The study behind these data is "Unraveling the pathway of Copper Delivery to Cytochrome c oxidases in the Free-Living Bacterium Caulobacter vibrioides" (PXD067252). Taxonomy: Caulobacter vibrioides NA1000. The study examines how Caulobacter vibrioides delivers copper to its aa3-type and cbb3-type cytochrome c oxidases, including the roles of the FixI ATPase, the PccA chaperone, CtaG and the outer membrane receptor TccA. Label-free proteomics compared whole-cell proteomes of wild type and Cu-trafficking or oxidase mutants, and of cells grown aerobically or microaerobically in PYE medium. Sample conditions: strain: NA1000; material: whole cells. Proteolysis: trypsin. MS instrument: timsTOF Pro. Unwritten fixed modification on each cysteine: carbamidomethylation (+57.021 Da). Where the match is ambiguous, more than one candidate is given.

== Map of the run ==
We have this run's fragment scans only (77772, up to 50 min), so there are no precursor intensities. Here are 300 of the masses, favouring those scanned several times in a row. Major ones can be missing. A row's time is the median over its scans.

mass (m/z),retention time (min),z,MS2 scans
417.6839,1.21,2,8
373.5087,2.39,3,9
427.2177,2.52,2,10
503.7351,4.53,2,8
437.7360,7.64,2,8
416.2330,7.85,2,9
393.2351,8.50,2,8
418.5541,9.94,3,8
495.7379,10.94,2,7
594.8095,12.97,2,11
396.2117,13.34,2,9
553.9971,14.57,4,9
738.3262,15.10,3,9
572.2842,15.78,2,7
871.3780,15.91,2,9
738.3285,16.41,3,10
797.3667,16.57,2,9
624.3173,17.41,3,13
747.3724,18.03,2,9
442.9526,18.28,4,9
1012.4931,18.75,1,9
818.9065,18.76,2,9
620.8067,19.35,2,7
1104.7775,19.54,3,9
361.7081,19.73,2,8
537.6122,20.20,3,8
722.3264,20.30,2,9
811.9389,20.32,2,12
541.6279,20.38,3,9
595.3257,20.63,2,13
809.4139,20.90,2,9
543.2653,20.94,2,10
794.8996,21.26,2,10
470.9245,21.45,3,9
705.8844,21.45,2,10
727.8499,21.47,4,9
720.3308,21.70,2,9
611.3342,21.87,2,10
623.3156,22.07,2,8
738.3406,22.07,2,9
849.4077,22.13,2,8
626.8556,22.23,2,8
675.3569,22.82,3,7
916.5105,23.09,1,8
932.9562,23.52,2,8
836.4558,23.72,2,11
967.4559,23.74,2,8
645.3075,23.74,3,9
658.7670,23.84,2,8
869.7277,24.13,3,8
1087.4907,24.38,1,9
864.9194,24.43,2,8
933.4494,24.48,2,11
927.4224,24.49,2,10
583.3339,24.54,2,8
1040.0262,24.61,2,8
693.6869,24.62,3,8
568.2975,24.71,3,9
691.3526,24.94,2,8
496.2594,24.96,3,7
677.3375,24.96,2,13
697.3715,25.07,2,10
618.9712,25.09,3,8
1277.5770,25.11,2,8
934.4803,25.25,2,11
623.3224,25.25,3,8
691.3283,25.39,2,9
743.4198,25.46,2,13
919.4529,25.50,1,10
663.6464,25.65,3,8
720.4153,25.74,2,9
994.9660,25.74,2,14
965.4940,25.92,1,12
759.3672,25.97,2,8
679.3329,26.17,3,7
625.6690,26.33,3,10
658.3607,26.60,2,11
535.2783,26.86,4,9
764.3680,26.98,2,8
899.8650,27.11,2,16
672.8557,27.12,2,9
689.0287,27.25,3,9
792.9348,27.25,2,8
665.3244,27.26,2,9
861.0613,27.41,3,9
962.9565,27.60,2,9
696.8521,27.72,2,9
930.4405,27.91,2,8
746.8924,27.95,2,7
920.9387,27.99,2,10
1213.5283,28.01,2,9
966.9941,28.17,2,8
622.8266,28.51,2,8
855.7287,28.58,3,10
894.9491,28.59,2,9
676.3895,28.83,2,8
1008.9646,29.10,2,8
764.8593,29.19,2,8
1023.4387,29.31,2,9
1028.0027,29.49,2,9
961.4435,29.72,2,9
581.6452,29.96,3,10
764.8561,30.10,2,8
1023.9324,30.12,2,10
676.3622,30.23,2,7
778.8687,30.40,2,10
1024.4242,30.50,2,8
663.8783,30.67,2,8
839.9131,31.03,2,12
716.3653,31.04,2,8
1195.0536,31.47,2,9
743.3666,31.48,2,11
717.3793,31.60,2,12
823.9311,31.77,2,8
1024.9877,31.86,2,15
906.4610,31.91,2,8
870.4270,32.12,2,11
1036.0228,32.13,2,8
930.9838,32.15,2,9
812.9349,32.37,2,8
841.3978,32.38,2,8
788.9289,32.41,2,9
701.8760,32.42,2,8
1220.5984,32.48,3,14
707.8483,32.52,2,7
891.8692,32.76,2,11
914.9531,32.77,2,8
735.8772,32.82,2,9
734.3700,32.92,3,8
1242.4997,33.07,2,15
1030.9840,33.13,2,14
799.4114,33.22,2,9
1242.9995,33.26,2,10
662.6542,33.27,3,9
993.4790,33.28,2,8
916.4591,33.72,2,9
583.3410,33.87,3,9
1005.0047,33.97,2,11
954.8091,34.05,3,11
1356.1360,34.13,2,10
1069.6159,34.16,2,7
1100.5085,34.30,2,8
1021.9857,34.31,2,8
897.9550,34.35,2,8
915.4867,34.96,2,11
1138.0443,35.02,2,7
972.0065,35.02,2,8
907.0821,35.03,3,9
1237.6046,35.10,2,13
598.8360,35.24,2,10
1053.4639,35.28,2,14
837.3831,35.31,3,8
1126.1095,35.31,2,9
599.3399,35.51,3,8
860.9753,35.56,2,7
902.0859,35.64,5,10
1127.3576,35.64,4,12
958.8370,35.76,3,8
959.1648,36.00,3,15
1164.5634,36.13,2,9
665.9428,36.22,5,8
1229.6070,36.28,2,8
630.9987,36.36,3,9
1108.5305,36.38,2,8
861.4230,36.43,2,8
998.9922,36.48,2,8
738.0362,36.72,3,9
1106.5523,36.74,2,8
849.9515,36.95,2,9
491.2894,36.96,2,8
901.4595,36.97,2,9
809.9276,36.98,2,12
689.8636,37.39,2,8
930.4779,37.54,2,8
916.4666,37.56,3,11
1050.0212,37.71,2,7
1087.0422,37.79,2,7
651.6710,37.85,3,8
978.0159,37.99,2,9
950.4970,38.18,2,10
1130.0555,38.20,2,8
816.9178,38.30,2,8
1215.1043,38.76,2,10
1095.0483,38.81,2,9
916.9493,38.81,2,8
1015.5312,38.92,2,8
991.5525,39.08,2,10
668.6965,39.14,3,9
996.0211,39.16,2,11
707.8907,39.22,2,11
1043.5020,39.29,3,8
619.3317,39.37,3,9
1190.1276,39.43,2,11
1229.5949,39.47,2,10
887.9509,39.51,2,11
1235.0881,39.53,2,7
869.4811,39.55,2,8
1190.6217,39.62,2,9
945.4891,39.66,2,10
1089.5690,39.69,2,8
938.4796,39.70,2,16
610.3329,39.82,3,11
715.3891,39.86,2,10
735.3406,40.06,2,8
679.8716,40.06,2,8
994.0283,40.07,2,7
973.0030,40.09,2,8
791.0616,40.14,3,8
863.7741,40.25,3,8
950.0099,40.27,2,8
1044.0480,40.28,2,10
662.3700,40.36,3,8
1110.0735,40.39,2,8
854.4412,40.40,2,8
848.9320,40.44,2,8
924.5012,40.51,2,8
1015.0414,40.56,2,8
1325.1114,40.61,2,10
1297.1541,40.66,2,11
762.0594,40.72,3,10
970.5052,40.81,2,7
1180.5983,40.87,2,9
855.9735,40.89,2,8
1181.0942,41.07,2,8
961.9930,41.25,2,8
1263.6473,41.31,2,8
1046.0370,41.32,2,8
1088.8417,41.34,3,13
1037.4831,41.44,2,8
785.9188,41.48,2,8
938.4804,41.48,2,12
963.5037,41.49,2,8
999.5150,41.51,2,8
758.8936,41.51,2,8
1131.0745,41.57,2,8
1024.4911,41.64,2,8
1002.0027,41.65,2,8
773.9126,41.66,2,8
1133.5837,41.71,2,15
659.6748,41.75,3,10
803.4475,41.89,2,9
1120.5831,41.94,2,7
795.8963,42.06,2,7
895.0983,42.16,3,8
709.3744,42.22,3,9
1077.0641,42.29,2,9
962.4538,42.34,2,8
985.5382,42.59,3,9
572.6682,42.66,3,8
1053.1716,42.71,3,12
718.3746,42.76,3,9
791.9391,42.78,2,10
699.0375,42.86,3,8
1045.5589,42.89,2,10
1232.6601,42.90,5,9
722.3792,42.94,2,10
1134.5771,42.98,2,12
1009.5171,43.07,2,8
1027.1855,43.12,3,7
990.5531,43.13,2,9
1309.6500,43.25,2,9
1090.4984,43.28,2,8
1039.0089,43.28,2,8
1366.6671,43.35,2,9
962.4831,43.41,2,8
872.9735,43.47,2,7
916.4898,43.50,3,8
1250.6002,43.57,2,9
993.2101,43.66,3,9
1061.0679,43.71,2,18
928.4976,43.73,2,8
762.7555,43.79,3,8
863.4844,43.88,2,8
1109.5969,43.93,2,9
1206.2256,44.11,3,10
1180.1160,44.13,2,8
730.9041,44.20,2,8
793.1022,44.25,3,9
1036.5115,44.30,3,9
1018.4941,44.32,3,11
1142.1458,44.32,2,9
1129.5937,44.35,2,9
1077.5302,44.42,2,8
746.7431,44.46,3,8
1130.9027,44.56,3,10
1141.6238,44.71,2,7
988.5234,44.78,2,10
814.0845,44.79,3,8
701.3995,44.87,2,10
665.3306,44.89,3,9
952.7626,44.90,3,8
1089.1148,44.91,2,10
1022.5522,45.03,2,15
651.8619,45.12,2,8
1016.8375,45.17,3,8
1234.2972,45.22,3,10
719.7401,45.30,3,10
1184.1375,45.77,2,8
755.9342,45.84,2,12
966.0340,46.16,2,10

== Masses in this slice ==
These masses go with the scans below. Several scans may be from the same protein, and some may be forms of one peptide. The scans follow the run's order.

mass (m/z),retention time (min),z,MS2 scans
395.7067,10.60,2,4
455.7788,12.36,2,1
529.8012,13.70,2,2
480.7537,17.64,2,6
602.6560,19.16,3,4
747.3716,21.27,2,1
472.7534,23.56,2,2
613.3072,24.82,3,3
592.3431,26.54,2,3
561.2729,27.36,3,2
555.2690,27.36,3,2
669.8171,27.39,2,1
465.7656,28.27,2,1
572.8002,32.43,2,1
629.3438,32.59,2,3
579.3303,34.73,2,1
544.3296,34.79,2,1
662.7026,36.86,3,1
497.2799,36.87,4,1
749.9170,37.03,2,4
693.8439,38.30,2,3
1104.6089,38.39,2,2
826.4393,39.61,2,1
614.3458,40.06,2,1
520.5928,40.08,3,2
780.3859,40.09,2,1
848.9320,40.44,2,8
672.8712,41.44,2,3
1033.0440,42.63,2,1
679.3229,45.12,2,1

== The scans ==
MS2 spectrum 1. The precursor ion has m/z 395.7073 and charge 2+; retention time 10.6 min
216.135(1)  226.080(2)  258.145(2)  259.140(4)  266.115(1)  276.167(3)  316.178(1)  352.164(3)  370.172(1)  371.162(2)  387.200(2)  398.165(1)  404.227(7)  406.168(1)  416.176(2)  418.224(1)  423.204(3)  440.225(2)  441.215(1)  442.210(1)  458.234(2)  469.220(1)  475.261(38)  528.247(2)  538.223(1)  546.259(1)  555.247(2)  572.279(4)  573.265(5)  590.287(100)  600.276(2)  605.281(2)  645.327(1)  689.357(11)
Annotation: 259.140 [y2-NH3], 276.167 [y2], 387.200 [precursor-NH3++], 404.227 [y3], 416.176 [internal DAQT], 458.234 [y4-NH3], 475.261 [y4], 572.279 [y5-H2O], 573.265 [y5-NH3], 590.287 [y5], 689.357 [y6]
Possible identities: {"TVDAQTR": 0.99}

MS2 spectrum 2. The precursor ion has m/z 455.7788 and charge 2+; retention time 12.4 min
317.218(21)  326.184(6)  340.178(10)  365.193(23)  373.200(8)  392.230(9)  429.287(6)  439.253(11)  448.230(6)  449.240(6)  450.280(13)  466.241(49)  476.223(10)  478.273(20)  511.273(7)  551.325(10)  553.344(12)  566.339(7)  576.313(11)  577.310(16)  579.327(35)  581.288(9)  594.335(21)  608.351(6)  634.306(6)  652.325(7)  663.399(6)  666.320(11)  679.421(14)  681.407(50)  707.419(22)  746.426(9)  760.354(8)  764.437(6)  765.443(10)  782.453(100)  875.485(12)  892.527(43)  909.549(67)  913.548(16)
Annotation: 317.218 [y3], 365.193 [internal GAVH], 553.344 [y5], 566.339 [a6], 577.310 [b6-NH3], 594.335 [b6], 679.421 [a7], 681.407 [y7], 707.419 [b7], 746.426 [b8-H2O], 764.437 [b8], 782.453 [y8]
Possible identities: {"KTGAVHIGK": 0.99}

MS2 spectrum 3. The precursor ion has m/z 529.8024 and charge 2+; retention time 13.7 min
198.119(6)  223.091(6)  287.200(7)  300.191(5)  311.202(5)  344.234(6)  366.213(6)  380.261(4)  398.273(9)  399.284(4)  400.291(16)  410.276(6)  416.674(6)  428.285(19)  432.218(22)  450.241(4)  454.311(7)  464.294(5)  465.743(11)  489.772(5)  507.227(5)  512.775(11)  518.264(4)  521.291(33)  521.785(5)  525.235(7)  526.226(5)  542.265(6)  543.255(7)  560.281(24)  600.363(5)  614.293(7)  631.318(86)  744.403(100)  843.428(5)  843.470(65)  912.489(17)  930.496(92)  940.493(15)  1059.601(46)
Annotation: 300.191 [internal SVL], 400.291 [a4], 410.276 [b4-H2O], 428.285 [b4], 432.218 [y3], 521.291 [precursor-NH3++], 542.265 [y4-H2O], 543.255 [y4-NH3], 560.281 [y4], 614.293 [y5-NH3], 631.318 [y5], 744.403 [y6], 843.470 [y7], 912.489 [y8-H2O], 930.496 [y8]
Possible identities: {"KSVLAQQER": 0.99}

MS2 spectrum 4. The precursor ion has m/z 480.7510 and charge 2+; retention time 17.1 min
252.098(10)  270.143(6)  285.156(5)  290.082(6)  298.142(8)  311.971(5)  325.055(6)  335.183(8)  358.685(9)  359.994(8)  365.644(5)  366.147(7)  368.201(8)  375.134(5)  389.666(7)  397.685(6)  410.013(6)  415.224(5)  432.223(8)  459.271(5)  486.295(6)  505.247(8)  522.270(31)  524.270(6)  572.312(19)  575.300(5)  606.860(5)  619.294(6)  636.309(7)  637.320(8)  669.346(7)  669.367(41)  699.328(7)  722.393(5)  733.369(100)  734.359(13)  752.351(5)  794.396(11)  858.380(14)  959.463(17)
Annotation: 505.247 [y4-NH3], 522.270 [y4], 572.312 [y5-CH4SO], 619.294 [y5-NH3], 636.309 [y5], 669.367 [y6-CH4SO], 733.369 [y6]
Possible identities: {"LNPNTVM(+15.99)R": 0.90}

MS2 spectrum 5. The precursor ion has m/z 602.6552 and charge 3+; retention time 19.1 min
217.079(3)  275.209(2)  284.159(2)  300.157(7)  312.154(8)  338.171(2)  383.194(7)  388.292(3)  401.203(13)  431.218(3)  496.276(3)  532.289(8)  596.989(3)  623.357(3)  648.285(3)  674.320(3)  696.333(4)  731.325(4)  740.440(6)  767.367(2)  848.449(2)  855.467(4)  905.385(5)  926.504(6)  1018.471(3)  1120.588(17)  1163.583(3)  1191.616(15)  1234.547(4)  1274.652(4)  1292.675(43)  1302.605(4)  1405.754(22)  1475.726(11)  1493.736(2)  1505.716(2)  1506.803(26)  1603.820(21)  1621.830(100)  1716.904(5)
Annotation: 275.209 [y2], 300.157 [b3], 383.194 [b4-H2O], 388.292 [y3], 401.203 [b4], 496.276 [b5-H2O], 532.289 [y9++], 740.440 [y6], 855.467 [y7], 926.504 [y8], 1120.588 [y10], 1191.616 [y11], 1274.652 [y12-H2O], 1292.675 [y12], 1405.754 [y13], 1506.803 [y14], 1603.820 [y15-H2O], 1621.830 [y15], 1716.904 [y16-H2O]
Possible identities: {"AIDTITAGHADSHQLKK": 0.99}

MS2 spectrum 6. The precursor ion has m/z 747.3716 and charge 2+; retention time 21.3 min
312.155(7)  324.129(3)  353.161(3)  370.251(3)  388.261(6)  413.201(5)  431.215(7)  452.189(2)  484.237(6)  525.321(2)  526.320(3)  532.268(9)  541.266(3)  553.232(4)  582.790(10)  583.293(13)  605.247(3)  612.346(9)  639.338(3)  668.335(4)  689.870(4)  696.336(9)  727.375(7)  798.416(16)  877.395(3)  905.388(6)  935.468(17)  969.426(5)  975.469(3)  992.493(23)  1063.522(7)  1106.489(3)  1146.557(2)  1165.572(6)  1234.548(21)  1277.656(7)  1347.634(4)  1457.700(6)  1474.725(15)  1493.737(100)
Annotation: 312.155 [b3-H2O], 324.129 [internal HAD], 353.161 [internal SHQ], 388.261 [y3], 413.201 [b4-H2O], 431.215 [b4], 484.237 [b5-H2O], 525.321 [y4], 532.268 [y10++], 541.266 [b6-H2O], 582.790 [y11++], 583.293 [y11++ M+1], 612.346 [y5], 639.338 [y12++], 668.335 [a7], 689.870 [y13++], 696.336 [b7], 727.375 [y6], 798.416 [y7], 935.468 [y8], 969.426 [b10], 975.469 [y9-NH3], 992.493 [y9], 1063.522 [y10], 1106.489 [b11], 1146.557 [y11-H2O], 1234.548 [b12], 1277.656 [y12], 1347.634 [b13], 1493.737 [precursor]
Possible identities: {"DTITAGHADSHQLK": 0.99}

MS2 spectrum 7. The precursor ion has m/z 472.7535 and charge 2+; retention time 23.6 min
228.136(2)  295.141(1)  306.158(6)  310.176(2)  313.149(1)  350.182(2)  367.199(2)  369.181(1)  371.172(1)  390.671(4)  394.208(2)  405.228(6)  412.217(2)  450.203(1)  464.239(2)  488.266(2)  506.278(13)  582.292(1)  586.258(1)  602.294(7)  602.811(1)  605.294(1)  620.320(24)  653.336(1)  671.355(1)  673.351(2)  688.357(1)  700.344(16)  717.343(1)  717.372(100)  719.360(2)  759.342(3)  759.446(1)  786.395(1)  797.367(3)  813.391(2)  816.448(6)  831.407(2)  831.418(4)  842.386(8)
Relative to scan 4, this peptide measures about 16.00 Da lighter. Moved by the same mass: scan 4's y4 to 506.278, y5 to 620.320, y6 to 717.372.
Annotation: 228.136 [b2], 295.141 [internal PNT-H2O], 306.158 [y2], 313.149 [internal PNT], 350.182 [y6-H2O++], 405.228 [y3], 412.217 [internal PNTV], 464.239 [precursor-NH3++], 488.266 [y4-H2O], 506.278 [y4], 620.320 [y5], 700.344 [y6-NH3], 717.372 [y6], 813.391 [y7-H2O], 831.418 [y7]
Possible identities: {"LNPNTVMR": 0.99}

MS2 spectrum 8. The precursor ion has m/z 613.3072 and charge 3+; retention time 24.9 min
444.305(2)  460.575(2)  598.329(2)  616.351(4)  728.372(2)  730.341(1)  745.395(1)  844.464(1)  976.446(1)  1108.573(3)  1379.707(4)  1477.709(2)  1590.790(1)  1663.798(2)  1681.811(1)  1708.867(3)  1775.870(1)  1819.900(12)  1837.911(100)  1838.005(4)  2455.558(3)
Annotation: 444.305 [y3], 616.351 [y5], 728.372 [y6-NH3], 730.341 [b6], 745.395 [y6], 844.464 [y7], 976.446 [b8-H2O], 1108.573 [y9], 1379.707 [y11], 1477.709 [y12-NH3], 1590.790 [y13-NH3], 1663.798 [b14], 1708.867 [y14], 1837.911 [precursor]
Possible identities: {"ETIDRDYTVEGDLRR": 0.99}

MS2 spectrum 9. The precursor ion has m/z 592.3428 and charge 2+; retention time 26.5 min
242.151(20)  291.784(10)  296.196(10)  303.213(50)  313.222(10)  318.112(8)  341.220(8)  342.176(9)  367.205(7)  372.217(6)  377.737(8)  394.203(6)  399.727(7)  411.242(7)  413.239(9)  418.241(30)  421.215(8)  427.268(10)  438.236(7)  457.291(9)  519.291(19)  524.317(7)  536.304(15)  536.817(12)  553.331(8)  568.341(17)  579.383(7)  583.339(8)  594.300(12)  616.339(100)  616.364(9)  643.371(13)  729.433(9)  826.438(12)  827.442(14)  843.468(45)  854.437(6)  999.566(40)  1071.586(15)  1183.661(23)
Annotation: 242.151 [b3], 303.213 [y2], 313.222 [a4], 341.220 [b4], 342.176 [internal AGVN], 413.239 [y7-H2O++], 418.241 [y3], 438.236 [b5-NH3], 519.291 [y4], 568.341 [b6], 583.339 [precursor-H2O++], 616.339 [y5], 729.433 [y6], 826.438 [y7-NH3], 843.468 [y7], 999.566 [y9]
Possible identities: {"IAGVNIPTN(+0.98)KR": 0.98}

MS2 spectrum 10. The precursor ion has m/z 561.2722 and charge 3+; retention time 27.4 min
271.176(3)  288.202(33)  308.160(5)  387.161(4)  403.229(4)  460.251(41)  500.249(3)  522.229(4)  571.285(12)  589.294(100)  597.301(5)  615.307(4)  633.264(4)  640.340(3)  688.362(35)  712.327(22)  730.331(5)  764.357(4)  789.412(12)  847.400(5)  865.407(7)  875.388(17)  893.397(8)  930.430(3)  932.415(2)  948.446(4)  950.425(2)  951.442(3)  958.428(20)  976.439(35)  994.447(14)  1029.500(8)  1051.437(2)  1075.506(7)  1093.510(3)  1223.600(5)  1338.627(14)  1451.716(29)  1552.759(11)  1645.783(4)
Compared with scan 8, this peptide measures about 156.11 Da lighter. The peaks in common include that scan's b6. Shifted by that mass: that scan's y3 to 288.202 (y2 here), y5 to 460.251 (y4 here), y6 to 589.294 (y5 here), y7 to 688.362 (y6 here), y11 to 1223.600 (y10 here).
Annotation: 271.176 [y2-NH3], 288.202 [y2], 308.160 [b5++], 387.161 [internal DRD], 403.229 [y3], 460.251 [y4], 500.249 [internal IDRD], 571.285 [y5-H2O], 589.294 [y5], 597.301 [b5-H2O], 615.307 [b5], 688.362 [y6], 712.327 [b6-H2O], 730.331 [b6], 789.412 [y7], 865.407 [a7], 875.388 [b7-H2O], 893.397 [b7], 976.439 [b8-H2O], 994.447 [b8], 1075.506 [b9-H2O], 1093.510 [b9], 1223.600 [y10], 1338.627 [y11], 1451.716 [y12], 1552.759 [y13]
Possible identities: {"ETIDRDYTVEGDLR": 0.99}

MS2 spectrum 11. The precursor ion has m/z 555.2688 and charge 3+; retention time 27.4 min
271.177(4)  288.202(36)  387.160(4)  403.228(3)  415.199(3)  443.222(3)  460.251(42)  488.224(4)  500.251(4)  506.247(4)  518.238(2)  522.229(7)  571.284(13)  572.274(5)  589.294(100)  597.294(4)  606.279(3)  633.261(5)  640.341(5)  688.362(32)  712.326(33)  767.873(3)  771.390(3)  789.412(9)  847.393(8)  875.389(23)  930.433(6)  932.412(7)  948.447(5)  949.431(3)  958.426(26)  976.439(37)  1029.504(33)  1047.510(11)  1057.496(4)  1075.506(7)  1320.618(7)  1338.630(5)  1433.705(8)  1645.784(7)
Annotation: 271.177 [y2-NH3], 288.202 [y2], 387.160 [internal DRD], 403.228 [y3], 443.222 [y4-NH3], 460.251 [y4], 571.284 [y5-H2O], 572.274 [y5-NH3], 589.294 [y5], 597.294 [b5], 688.362 [y6], 712.326 [b6], 767.873 [y13++], 771.390 [y7-H2O], 789.412 [y7], 847.393 [a7], 875.389 [b7], 948.447 [a8], 958.426 [b8-H2O], 976.439 [b8], 1047.510 [a9], 1057.496 [b9-H2O], 1075.506 [b9], 1320.618 [y11-H2O], 1338.630 [y11], 1433.705 [y12-H2O]
Possible identities: {"ET(-18.01)IDRDYTVEGDLR": 0.30, "ETID(-18.01)RDYTVEGDLR": 0.30, "ETIDRD(-18.01)YTVEGDLR": 0.20, "another sequence or form": 0.20}

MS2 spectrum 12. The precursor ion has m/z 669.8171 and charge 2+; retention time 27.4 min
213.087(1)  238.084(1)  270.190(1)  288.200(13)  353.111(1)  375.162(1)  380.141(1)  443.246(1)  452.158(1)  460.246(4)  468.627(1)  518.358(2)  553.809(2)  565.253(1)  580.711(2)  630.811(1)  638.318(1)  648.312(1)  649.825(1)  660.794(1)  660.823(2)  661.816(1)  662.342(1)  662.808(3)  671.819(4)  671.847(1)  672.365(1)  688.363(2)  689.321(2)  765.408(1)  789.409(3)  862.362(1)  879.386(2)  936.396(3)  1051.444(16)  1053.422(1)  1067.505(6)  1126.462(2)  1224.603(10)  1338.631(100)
Compared with scan 10, this peptide measures about 343.18 Da lighter. Recurring here: that scan's y2, y4, y6 and y7.
Annotation: 270.190 [y2-H2O], 288.200 [y2], 460.246 [y4], 660.823 [precursor-H2O++], 688.363 [y6], 789.409 [y7], 862.362 [b7-NH3], 879.386 [b7], 936.396 [b8], 1051.444 [b9], 1067.505 [y9], 1338.631 [precursor]
Possible identities: {"DRDYTVEGDLR": 0.99}

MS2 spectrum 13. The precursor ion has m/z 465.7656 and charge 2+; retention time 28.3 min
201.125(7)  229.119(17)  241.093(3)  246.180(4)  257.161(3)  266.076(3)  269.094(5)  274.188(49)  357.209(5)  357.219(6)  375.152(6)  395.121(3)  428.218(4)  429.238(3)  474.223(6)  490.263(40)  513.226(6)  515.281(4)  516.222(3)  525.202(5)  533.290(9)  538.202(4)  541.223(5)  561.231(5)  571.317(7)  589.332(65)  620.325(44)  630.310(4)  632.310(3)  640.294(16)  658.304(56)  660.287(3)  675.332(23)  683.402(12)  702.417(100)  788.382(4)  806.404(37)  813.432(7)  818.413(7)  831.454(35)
Annotation: 201.125 [a2], 229.119 [b2], 257.161 [y2-NH3], 274.188 [y2], 429.238 [internal LVTD], 490.263 [y4], 571.317 [y5-H2O], 589.332 [y5], 702.417 [y6], 831.454 [y7]
Possible identities: {"VELVTDVR": 0.99}

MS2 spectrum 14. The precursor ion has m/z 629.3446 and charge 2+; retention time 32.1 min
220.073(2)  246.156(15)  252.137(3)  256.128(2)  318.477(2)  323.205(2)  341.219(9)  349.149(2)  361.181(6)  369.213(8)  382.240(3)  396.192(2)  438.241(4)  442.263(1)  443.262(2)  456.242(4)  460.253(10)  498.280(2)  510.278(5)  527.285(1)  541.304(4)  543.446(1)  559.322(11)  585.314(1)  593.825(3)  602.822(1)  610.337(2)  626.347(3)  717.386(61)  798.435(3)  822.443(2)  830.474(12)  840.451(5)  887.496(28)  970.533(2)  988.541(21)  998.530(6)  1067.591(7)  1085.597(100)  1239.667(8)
Annotation: 246.156 [y2], 252.137 [b3-H2O], 256.128 [internal PTG], 361.181 [y3], 369.213 [internal PTGI], 460.253 [y4], 527.285 [internal PTGISA], 541.304 [b6], 559.322 [y5], 585.314 [y12-NH3++], 593.825 [y12++], 717.386 [y7], 798.435 [b9], 830.474 [y8], 887.496 [y9], 970.533 [y10-H2O], 988.541 [y10], 1067.591 [y11-H2O], 1085.597 [y11]
Possible identities: {"ATPTGISAVVDAR": 0.99}

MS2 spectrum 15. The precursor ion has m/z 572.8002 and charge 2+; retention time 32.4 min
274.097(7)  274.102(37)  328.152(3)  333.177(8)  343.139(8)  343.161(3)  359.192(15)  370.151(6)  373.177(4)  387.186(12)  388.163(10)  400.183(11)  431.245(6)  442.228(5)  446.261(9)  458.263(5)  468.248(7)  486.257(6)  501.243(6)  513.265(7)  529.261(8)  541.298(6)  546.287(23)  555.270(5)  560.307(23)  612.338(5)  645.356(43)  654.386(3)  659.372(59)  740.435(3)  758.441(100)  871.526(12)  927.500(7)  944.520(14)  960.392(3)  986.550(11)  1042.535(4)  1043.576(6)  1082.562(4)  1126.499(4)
Annotation: -
Possible identities: unassigned

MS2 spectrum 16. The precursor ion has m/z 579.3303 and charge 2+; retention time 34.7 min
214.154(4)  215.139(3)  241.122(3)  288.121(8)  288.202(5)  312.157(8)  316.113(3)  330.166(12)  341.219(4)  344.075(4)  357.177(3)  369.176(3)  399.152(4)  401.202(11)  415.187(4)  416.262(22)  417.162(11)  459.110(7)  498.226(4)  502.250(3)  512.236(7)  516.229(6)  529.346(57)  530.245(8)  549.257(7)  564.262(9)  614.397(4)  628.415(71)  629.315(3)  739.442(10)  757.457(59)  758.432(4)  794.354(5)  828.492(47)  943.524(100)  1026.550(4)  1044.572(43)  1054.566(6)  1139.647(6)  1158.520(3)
Annotation: 215.139 [b2], 288.121 [internal TDA], 288.202 [y2], 312.157 [b3-H2O], 316.113 [internal DAE], 330.166 [b3], 341.219 [internal VLQ], 401.202 [b4], 416.262 [y3], 417.162 [internal TDAE], 502.250 [a5], 512.236 [b5-H2O], 529.346 [y4], 530.245 [b5], 628.415 [y5], 629.315 [b6], 739.442 [y6-H2O], 757.457 [y6], 828.492 [y7], 943.524 [y8], 1026.550 [y9-H2O], 1044.572 [y9]
Possible identities: {"LTDAEVLQIR": 0.99}

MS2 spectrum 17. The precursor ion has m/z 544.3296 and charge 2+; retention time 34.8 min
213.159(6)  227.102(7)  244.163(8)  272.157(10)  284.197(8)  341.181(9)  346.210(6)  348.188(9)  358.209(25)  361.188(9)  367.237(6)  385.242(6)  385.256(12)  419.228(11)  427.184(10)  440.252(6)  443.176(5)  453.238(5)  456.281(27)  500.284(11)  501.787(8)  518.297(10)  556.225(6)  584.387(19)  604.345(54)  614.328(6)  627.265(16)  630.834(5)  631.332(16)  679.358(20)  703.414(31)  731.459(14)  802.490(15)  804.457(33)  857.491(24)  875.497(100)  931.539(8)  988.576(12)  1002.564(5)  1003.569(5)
Annotation: 213.159 [b2], 244.163 [y2], 284.197 [b3], 341.181 [y3-NH3], 346.210 [internal VFV], 358.209 [y3], 361.188 [internal FVN], 367.237 [b4-H2O], 385.242 [b4], 419.228 [internal ATVF], 440.252 [y4-NH3], 604.345 [y5], 703.414 [y6], 804.457 [y7], 857.491 [y8-H2O], 875.497 [y8], 988.576 [y9]
Possible identities: {"VIATVFVNPK": 0.99}
Further peaks fit a co-eluting peptide: WSPEEAEAFKAPIR/3 at m/z 544.28, with 385.256 [y3], 584.387 [y5], 731.459 [y6], 802.490 [y7], 931.539 [y8], 1002.564 [y9]

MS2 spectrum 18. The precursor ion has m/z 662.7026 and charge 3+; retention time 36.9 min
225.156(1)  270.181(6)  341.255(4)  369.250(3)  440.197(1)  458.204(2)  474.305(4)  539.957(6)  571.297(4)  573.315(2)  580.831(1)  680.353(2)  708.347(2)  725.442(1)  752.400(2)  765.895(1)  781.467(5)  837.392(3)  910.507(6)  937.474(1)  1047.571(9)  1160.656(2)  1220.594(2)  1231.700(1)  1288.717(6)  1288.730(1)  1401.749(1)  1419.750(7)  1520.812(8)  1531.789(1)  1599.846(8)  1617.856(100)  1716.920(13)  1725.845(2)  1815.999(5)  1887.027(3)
Annotation: 270.181 [b3], 341.255 [a4], 369.250 [b4], 458.204 [internal PTMGA], 474.305 [y4], 580.831 [y10++], 752.400 [y14-NH3++], 781.467 [y7], 910.507 [y8], 1047.571 [y9], 1160.656 [y10], 1231.700 [y11], 1288.717 [y12], 1401.749 [y13-H2O], 1419.750 [y13], 1520.812 [y14], 1599.846 [b16], 1617.856 [y15], 1716.920 [y16], 1815.999 [y17], 1887.027 [y18]
Possible identities: {"VAVVPTMGALHEGHLSLVR": 0.99}

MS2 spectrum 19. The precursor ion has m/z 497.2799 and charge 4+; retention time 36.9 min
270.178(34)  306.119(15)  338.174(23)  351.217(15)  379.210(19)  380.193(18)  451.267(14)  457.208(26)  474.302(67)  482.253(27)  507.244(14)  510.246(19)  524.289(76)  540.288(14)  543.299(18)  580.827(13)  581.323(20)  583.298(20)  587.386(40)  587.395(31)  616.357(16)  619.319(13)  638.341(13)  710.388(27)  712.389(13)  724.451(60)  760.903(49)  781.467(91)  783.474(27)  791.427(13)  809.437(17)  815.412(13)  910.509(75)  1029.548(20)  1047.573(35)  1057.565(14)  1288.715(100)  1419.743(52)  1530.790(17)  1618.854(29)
Same neutral mass as scan 18, at another charge and at about the same time. Shared peaks include scan 18's b3, y4, y7, y8, y9, y10++, y12 and y13.
Annotation: 270.178 [b3], 379.210 [internal GALH], 380.193 [internal LHE], 451.267 [internal HLSL], 474.302 [y4], 524.289 [y9++], 580.827 [y10++], 587.386 [y5], 616.357 [y11++], 710.388 [y13++], 724.451 [y6], 760.903 [y14++], 781.467 [y7], 791.427 [b16-H2O++], 809.437 [y15++], 910.509 [y8], 1029.548 [y9-H2O], 1047.573 [y9], 1288.715 [y12], 1419.743 [y13]
Possible identities: {"VAVVPTMGALHEGHLSLVR": 0.99}

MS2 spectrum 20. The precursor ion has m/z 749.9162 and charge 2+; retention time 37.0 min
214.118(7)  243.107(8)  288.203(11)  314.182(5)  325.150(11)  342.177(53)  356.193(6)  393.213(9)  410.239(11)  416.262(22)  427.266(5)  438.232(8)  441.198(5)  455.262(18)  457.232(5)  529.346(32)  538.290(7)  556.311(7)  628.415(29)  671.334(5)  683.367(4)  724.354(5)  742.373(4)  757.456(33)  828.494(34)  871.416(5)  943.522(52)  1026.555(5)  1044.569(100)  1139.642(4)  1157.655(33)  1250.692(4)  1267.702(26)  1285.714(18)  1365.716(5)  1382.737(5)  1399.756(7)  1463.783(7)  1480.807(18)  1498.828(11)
Relative to scan 16, the neutral mass is about 341.17 Da heavier. The peaks in common include scan 16's y2, y3, y4, y5, y6, y7, y8 and y9. Moved by the same mass: that scan's b2 to 556.311 (b5 here), b3 to 671.334 (b6 here), b4 to 742.373 (b7 here), b5 to 871.416 (b8 here).
Annotation: 214.118 [b2], 243.107 [internal NQ], 288.203 [y2], 314.182 [a3], 325.150 [b3-NH3], 342.177 [b3], 356.193 [internal NQL], 416.262 [y3], 427.266 [a4], 438.232 [b4-NH3], 455.262 [b4], 529.346 [y4], 556.311 [b5], 628.415 [y5], 671.334 [b6], 742.373 [b7], 757.456 [y6], 828.494 [y7], 871.416 [b8], 943.522 [y8], 1026.555 [y9-H2O], 1044.569 [y9], 1139.642 [y10-H2O], 1157.655 [y10], 1267.702 [y11-H2O], 1285.714 [y11], 1382.737 [y12-NH3], 1399.756 [y12], 1498.828 [precursor]
Possible identities: {"VNQLTDAEVLQIR": 0.99}

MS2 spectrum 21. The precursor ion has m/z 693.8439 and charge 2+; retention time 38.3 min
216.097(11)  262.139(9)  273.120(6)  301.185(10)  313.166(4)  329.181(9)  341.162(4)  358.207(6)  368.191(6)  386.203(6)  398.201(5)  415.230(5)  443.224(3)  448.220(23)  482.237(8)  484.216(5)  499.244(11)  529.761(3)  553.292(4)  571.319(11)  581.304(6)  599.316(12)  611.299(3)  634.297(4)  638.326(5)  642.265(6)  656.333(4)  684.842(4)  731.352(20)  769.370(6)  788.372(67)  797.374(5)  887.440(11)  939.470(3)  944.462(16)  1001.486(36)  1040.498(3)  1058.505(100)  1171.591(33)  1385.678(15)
Annotation: 216.097 [b3], 262.139 [y2], 301.185 [a4], 329.181 [b4], 341.162 [internal GPW], 358.207 [a5], 368.191 [b5-H2O], 386.203 [b5], 415.230 [a6], 443.224 [b6], 448.220 [y3], 482.237 [b7-H2O], 529.761 [y10++], 571.319 [a8], 581.304 [b8-H2O], 599.316 [b8], 634.297 [y4], 638.326 [b9-H2O], 656.333 [b9], 684.842 [precursor-H2O++], 731.352 [y5], 788.372 [y6], 887.440 [y7], 939.470 [b11], 944.462 [y8], 1001.486 [y9], 1040.498 [y10-H2O], 1058.505 [y10], 1171.591 [y11]
Possible identities: {"SGALGGGVGPWWDK": 0.99}

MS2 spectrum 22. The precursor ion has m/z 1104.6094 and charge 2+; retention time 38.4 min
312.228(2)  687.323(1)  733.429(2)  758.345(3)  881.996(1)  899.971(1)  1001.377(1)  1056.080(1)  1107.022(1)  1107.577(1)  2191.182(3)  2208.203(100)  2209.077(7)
Annotation: 312.228 [b3], 733.429 [b7], 1107.577 [y11], 2208.203 [precursor]
Possible identities: {"VVIVANHPTGIGDGVAVYDALK": 0.60, "another sequence or form": 0.40}

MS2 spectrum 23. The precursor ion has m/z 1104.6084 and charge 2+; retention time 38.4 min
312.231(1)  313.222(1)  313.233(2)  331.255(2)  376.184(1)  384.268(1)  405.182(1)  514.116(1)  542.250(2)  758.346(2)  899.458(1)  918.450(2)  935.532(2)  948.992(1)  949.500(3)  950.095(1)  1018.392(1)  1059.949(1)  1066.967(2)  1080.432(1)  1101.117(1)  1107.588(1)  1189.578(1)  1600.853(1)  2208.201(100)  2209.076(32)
Annotation: 312.231 [b3], 899.458 [y18++], 935.532 [y9], 948.992 [y19++], 949.500 [y19++ M+1], 1107.588 [y11]
Possible identities: {"VVIVANHPTGIGDGVAVYDALK": 0.60, "another sequence or form": 0.40}

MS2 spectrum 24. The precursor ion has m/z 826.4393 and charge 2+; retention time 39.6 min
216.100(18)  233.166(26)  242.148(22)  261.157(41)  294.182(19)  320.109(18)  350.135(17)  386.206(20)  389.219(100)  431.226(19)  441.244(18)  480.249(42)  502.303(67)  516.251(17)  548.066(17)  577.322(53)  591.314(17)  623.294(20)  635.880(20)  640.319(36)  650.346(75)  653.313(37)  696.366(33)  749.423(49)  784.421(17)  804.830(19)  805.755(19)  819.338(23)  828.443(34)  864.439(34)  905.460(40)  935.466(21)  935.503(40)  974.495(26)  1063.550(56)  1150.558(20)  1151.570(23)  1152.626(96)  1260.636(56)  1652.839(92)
Annotation: 233.166 [a2], 261.157 [b2], 389.219 [internal FIQ], 480.249 [y4], 502.303 [b4], 650.346 [y6], 696.366 [y13++], 749.423 [y7], 864.439 [y8], 935.466 [y9], 1063.550 [y10], 1150.558 [y11], 1151.570 [y11 M+1], 1260.636 [y12-H2O]
Possible identities: {"LFIQSQADVAVFGEK": 0.98}

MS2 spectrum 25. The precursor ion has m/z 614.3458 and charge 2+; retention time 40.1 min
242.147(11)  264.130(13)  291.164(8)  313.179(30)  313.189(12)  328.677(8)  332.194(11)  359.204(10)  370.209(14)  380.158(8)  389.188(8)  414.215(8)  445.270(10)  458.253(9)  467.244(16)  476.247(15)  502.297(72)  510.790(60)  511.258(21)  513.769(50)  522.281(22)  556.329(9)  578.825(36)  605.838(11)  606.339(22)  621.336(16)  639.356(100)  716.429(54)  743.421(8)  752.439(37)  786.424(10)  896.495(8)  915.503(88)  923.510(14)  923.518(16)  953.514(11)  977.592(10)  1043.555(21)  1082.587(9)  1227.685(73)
Annotation: 242.147 [internal LQ], 313.189 [b3], 332.194 [y3], 445.270 [y4], 458.253 [y8++], 476.247 [b4], 502.297 [y5], 513.769 [y9-NH3++], 522.281 [y9++], 578.825 [y10++], 605.838 [precursor-NH3++], 639.356 [y6], 752.439 [y7], 896.495 [b8], 915.503 [y8], 953.514 [b9], 1043.555 [y9], 1227.685 [precursor]
Possible identities: {"ALQYIHGIGQK": 0.99}

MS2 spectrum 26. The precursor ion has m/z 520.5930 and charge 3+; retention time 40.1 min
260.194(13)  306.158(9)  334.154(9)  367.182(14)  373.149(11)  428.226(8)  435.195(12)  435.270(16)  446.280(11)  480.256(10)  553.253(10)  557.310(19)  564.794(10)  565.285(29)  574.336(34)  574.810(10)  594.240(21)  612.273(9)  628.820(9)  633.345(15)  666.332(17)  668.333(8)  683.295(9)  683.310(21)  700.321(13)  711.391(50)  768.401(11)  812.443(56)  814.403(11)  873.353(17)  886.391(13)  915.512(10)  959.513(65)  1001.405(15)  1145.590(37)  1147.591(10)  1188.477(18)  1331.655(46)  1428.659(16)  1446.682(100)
Annotation: 260.194 [y2], 306.158 [internal WF-CO], 334.154 [internal WF], 373.149 [internal GEW], 446.280 [y3], 480.256 [y7++], 553.253 [internal THQW], 557.310 [y4-NH3], 565.285 [internal HQWL], 574.336 [y4], 628.820 [y9-H2O++], 666.332 [y10++], 711.391 [y5], 812.443 [y6], 959.513 [y7], 1145.590 [y8], 1331.655 [y10], 1428.659 [y11-H2O], 1446.682 [y11]
Possible identities: {"IDGEWFTHQWLK": 0.99}

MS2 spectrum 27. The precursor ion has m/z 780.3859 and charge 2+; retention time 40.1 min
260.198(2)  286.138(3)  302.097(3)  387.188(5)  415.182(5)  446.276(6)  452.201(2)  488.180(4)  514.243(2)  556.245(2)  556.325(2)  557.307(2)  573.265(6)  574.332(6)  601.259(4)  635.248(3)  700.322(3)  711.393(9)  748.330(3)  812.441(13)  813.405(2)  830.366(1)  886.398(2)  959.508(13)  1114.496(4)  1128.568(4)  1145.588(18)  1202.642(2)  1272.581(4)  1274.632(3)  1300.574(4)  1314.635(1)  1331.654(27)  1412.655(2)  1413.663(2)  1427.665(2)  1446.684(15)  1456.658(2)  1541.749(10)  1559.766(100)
Same neutral mass as scan 26, in a different charge state and at about the same time. Recurring here: that scan's y3, y4, y5, y6, y7, y8, y10 and y11.
Annotation: 260.198 [y2], 286.138 [b3], 302.097 [internal DGE], 387.188 [a4], 415.182 [b4], 446.276 [y3], 452.201 [internal HQW], 488.180 [internal DGEW], 514.243 [internal FTHQ], 556.325 [y4-H2O], 557.307 [y4-NH3], 573.265 [a5], 574.332 [y4], 601.259 [b5], 711.393 [y5], 748.330 [b6], 812.441 [y6], 959.508 [y7], 1114.496 [b9], 1128.568 [y8-NH3], 1145.588 [y8], 1272.581 [a10], 1274.632 [y9], 1300.574 [b10], 1314.635 [y10-NH3], 1331.654 [y10], 1413.663 [b11], 1446.684 [y11], 1559.766 [precursor]
Possible identities: {"IDGEWFTHQWLK": 0.99}

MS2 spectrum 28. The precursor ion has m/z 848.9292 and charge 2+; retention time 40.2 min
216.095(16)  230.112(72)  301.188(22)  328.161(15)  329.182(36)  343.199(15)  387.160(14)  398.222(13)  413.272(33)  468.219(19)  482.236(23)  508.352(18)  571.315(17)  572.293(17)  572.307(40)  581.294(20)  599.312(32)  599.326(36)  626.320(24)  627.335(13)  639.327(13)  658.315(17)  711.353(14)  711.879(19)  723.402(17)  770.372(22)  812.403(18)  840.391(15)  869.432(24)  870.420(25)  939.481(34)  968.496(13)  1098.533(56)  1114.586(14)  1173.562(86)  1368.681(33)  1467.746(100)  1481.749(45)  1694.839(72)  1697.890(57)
Against scan 21, the neutral mass is about 310.17 Da heavier. Shared peaks include that scan's b3, b4, b8 and b11. Shifted by that mass: that scan's y2 to 572.307 (y5 here), y6 to 1098.533 (y9 here), y11 to 1481.749 (y14 here).
Annotation: 216.095 [b3], 230.112 [y2], 301.188 [a4], 329.182 [b4], 343.199 [internal DKV], 482.236 [b7-H2O], 571.315 [a8], 572.307 [y5], 581.294 [b8-H2O], 599.312 [b8], 812.403 [internal PWWDKV], 939.481 [b11], 1098.533 [y9], 1368.681 [b14], 1467.746 [b15], 1481.749 [y14]
Possible identities: {"SGALGGGVGPWWDKVPN": 0.80, "another sequence or form": 0.20}

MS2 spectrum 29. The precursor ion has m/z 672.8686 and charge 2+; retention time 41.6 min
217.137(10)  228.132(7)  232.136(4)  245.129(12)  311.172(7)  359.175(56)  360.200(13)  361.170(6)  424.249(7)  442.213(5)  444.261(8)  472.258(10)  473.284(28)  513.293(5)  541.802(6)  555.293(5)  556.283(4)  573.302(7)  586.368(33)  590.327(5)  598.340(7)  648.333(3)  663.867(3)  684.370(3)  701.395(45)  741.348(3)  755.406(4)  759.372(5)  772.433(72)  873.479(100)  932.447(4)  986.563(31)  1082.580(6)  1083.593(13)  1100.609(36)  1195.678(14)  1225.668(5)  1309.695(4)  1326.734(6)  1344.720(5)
Annotation: 217.137 [a2], 245.129 [b2], 359.175 [b3], 360.200 [y3], 444.261 [a4], 472.258 [b4], 473.284 [y4], 541.802 [y10-H2O++], 555.293 [b5-H2O], 556.283 [b5-NH3], 573.302 [b5], 586.368 [y5], 598.340 [y11-H2O++], 663.867 [precursor-H2O++], 684.370 [y6-NH3], 701.395 [y6], 755.406 [y7-NH3], 759.372 [b7], 772.433 [y7], 873.479 [y8], 986.563 [y9], 1100.609 [y10], 1195.678 [y11-H2O]
Possible identities: {"MLNLTADILQGR": 0.99}

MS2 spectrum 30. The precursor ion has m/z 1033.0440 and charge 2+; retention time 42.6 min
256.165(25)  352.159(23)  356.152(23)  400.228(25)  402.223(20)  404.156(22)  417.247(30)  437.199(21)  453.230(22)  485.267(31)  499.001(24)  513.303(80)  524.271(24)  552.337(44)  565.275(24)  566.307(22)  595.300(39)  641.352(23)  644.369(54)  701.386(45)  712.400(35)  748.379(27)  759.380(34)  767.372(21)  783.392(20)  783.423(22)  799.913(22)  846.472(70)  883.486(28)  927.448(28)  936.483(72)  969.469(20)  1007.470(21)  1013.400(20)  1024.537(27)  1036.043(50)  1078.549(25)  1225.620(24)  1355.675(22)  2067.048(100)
Annotation: 256.165 [internal AAL], 417.247 [y3], 513.303 [b6], 641.352 [b7], 712.400 [b8], 783.423 [b9], 1024.537 [precursor-NH3++], 1078.549 [y9], 1225.620 [y10]
Possible identities: {"SAVAALQAAGFGQVDYVEIR": 0.90}

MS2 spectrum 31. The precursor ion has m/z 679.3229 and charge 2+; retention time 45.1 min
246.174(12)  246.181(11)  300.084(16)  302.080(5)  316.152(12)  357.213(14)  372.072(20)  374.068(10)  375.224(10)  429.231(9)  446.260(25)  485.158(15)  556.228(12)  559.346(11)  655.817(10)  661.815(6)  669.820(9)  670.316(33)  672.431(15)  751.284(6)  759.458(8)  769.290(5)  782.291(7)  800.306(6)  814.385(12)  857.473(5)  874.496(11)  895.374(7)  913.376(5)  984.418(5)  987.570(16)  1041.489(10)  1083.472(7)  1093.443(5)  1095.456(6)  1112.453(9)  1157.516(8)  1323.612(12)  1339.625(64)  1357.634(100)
Annotation: -
Possible identities: no reliable match

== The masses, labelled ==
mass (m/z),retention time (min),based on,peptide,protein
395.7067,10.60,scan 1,TVDAQTR,dapD
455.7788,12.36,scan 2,KTGAVHIGK,dapD
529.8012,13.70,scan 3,KSVLAQQER,Amino acid transporter (A0A0H3C3Q5)
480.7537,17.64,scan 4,LNPNTVM(+15.99)R,dapD
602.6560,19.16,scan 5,AIDTITAGHADSHQLKK,Amino acid transporter (A0A0H3C3Q5)
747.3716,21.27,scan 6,DTITAGHADSHQLK,Amino acid transporter (A0A0H3C3Q5)
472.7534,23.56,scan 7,LNPNTVMR,dapD
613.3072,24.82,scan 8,ETIDRDYTVEGDLRR,rpsM
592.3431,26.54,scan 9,IAGVNIPTN(+0.98)KR,rpsM
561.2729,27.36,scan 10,ETIDRDYTVEGDLR,rpsM
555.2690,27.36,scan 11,ET(-18.01)IDRDYTVEGDLR (site uncertain),rpsM
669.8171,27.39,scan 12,DRDYTVEGDLR,rpsM
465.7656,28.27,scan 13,VELVTDVR,Ribosomal-protein-alanine acetyltransferase (A0A0H3C652)
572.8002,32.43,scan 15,unknown,-
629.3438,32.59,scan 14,ATPTGISAVVDAR,lnt
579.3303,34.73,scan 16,LTDAEVLQIR,rpsM
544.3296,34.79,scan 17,VIATVFVNPK,panC
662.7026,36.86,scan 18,VAVVPTMGALHEGHLSLVR,panC
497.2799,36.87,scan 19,VAVVPTMGALHEGHLSLVR,panC
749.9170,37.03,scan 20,VNQLTDAEVLQIR,rpsM
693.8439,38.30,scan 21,SGALGGGVGPWWDK,dapD
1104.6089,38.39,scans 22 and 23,VVIVANHPTGIGDGVAVYDALK (uncertain),"Lysophospholipid acyltransferase (A0A0H3CCR3), if the peptide is right"
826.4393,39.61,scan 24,LFIQSQADVAVFGEK,panC
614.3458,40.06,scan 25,ALQYIHGIGQK,rpsM
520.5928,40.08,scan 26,IDGEWFTHQWLK,dapD
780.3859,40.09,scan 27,IDGEWFTHQWLK,dapD
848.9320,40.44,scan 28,SGALGGGVGPWWDKVPN (uncertain),"dapD, if the peptide is right"
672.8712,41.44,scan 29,MLNLTADILQGR,Ribosomal-protein-alanine acetyltransferase (A0A0H3C652)
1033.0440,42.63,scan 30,SAVAALQAAGFGQVDYVEIR,panC
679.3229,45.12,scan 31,unknown,-

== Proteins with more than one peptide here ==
- Scans 1, 2, 4, 7, 21, 26 and 27: 5 peptides of 2,3,4,5-tetrahydropyridine-2,6-dicarboxylate N-succinyltransferase (dapD, Q9ABE7). These scans cover residues 48-59, 68-89, 222-230 and 259-265 of its 276 residues. Scan 28 may belong here too.
- Scans 3, 5 and 6: 3 peptides of Amino acid transporter (CCNA_00435, A0A0H3C3Q5). These scans cover residues 16-32 and 474-482 of its 483 residues.
- Scans 8, 9, 10, 11, 12, 16, 20 and 25: 7 peptides of Small ribosomal subunit protein uS13 (rpsM, B8H4F6). These scans cover residues 4-14, 18-28 and 45-72 of its 122 residues.
- Scans 13 and 29: 2 peptides of Ribosomal-protein-alanine acetyltransferase (CCNA_00727, A0A0H3C652). These scans cover residues 1-12 and 132-139 of its 198 residues.
- Scans 17, 18, 19, 24 and 30: 4 peptides of Pantothenate synthetase (panC, Q9A6C8). These scans cover residues 27-45, 54-63, 138-152 and 228-247 of its 285 residues.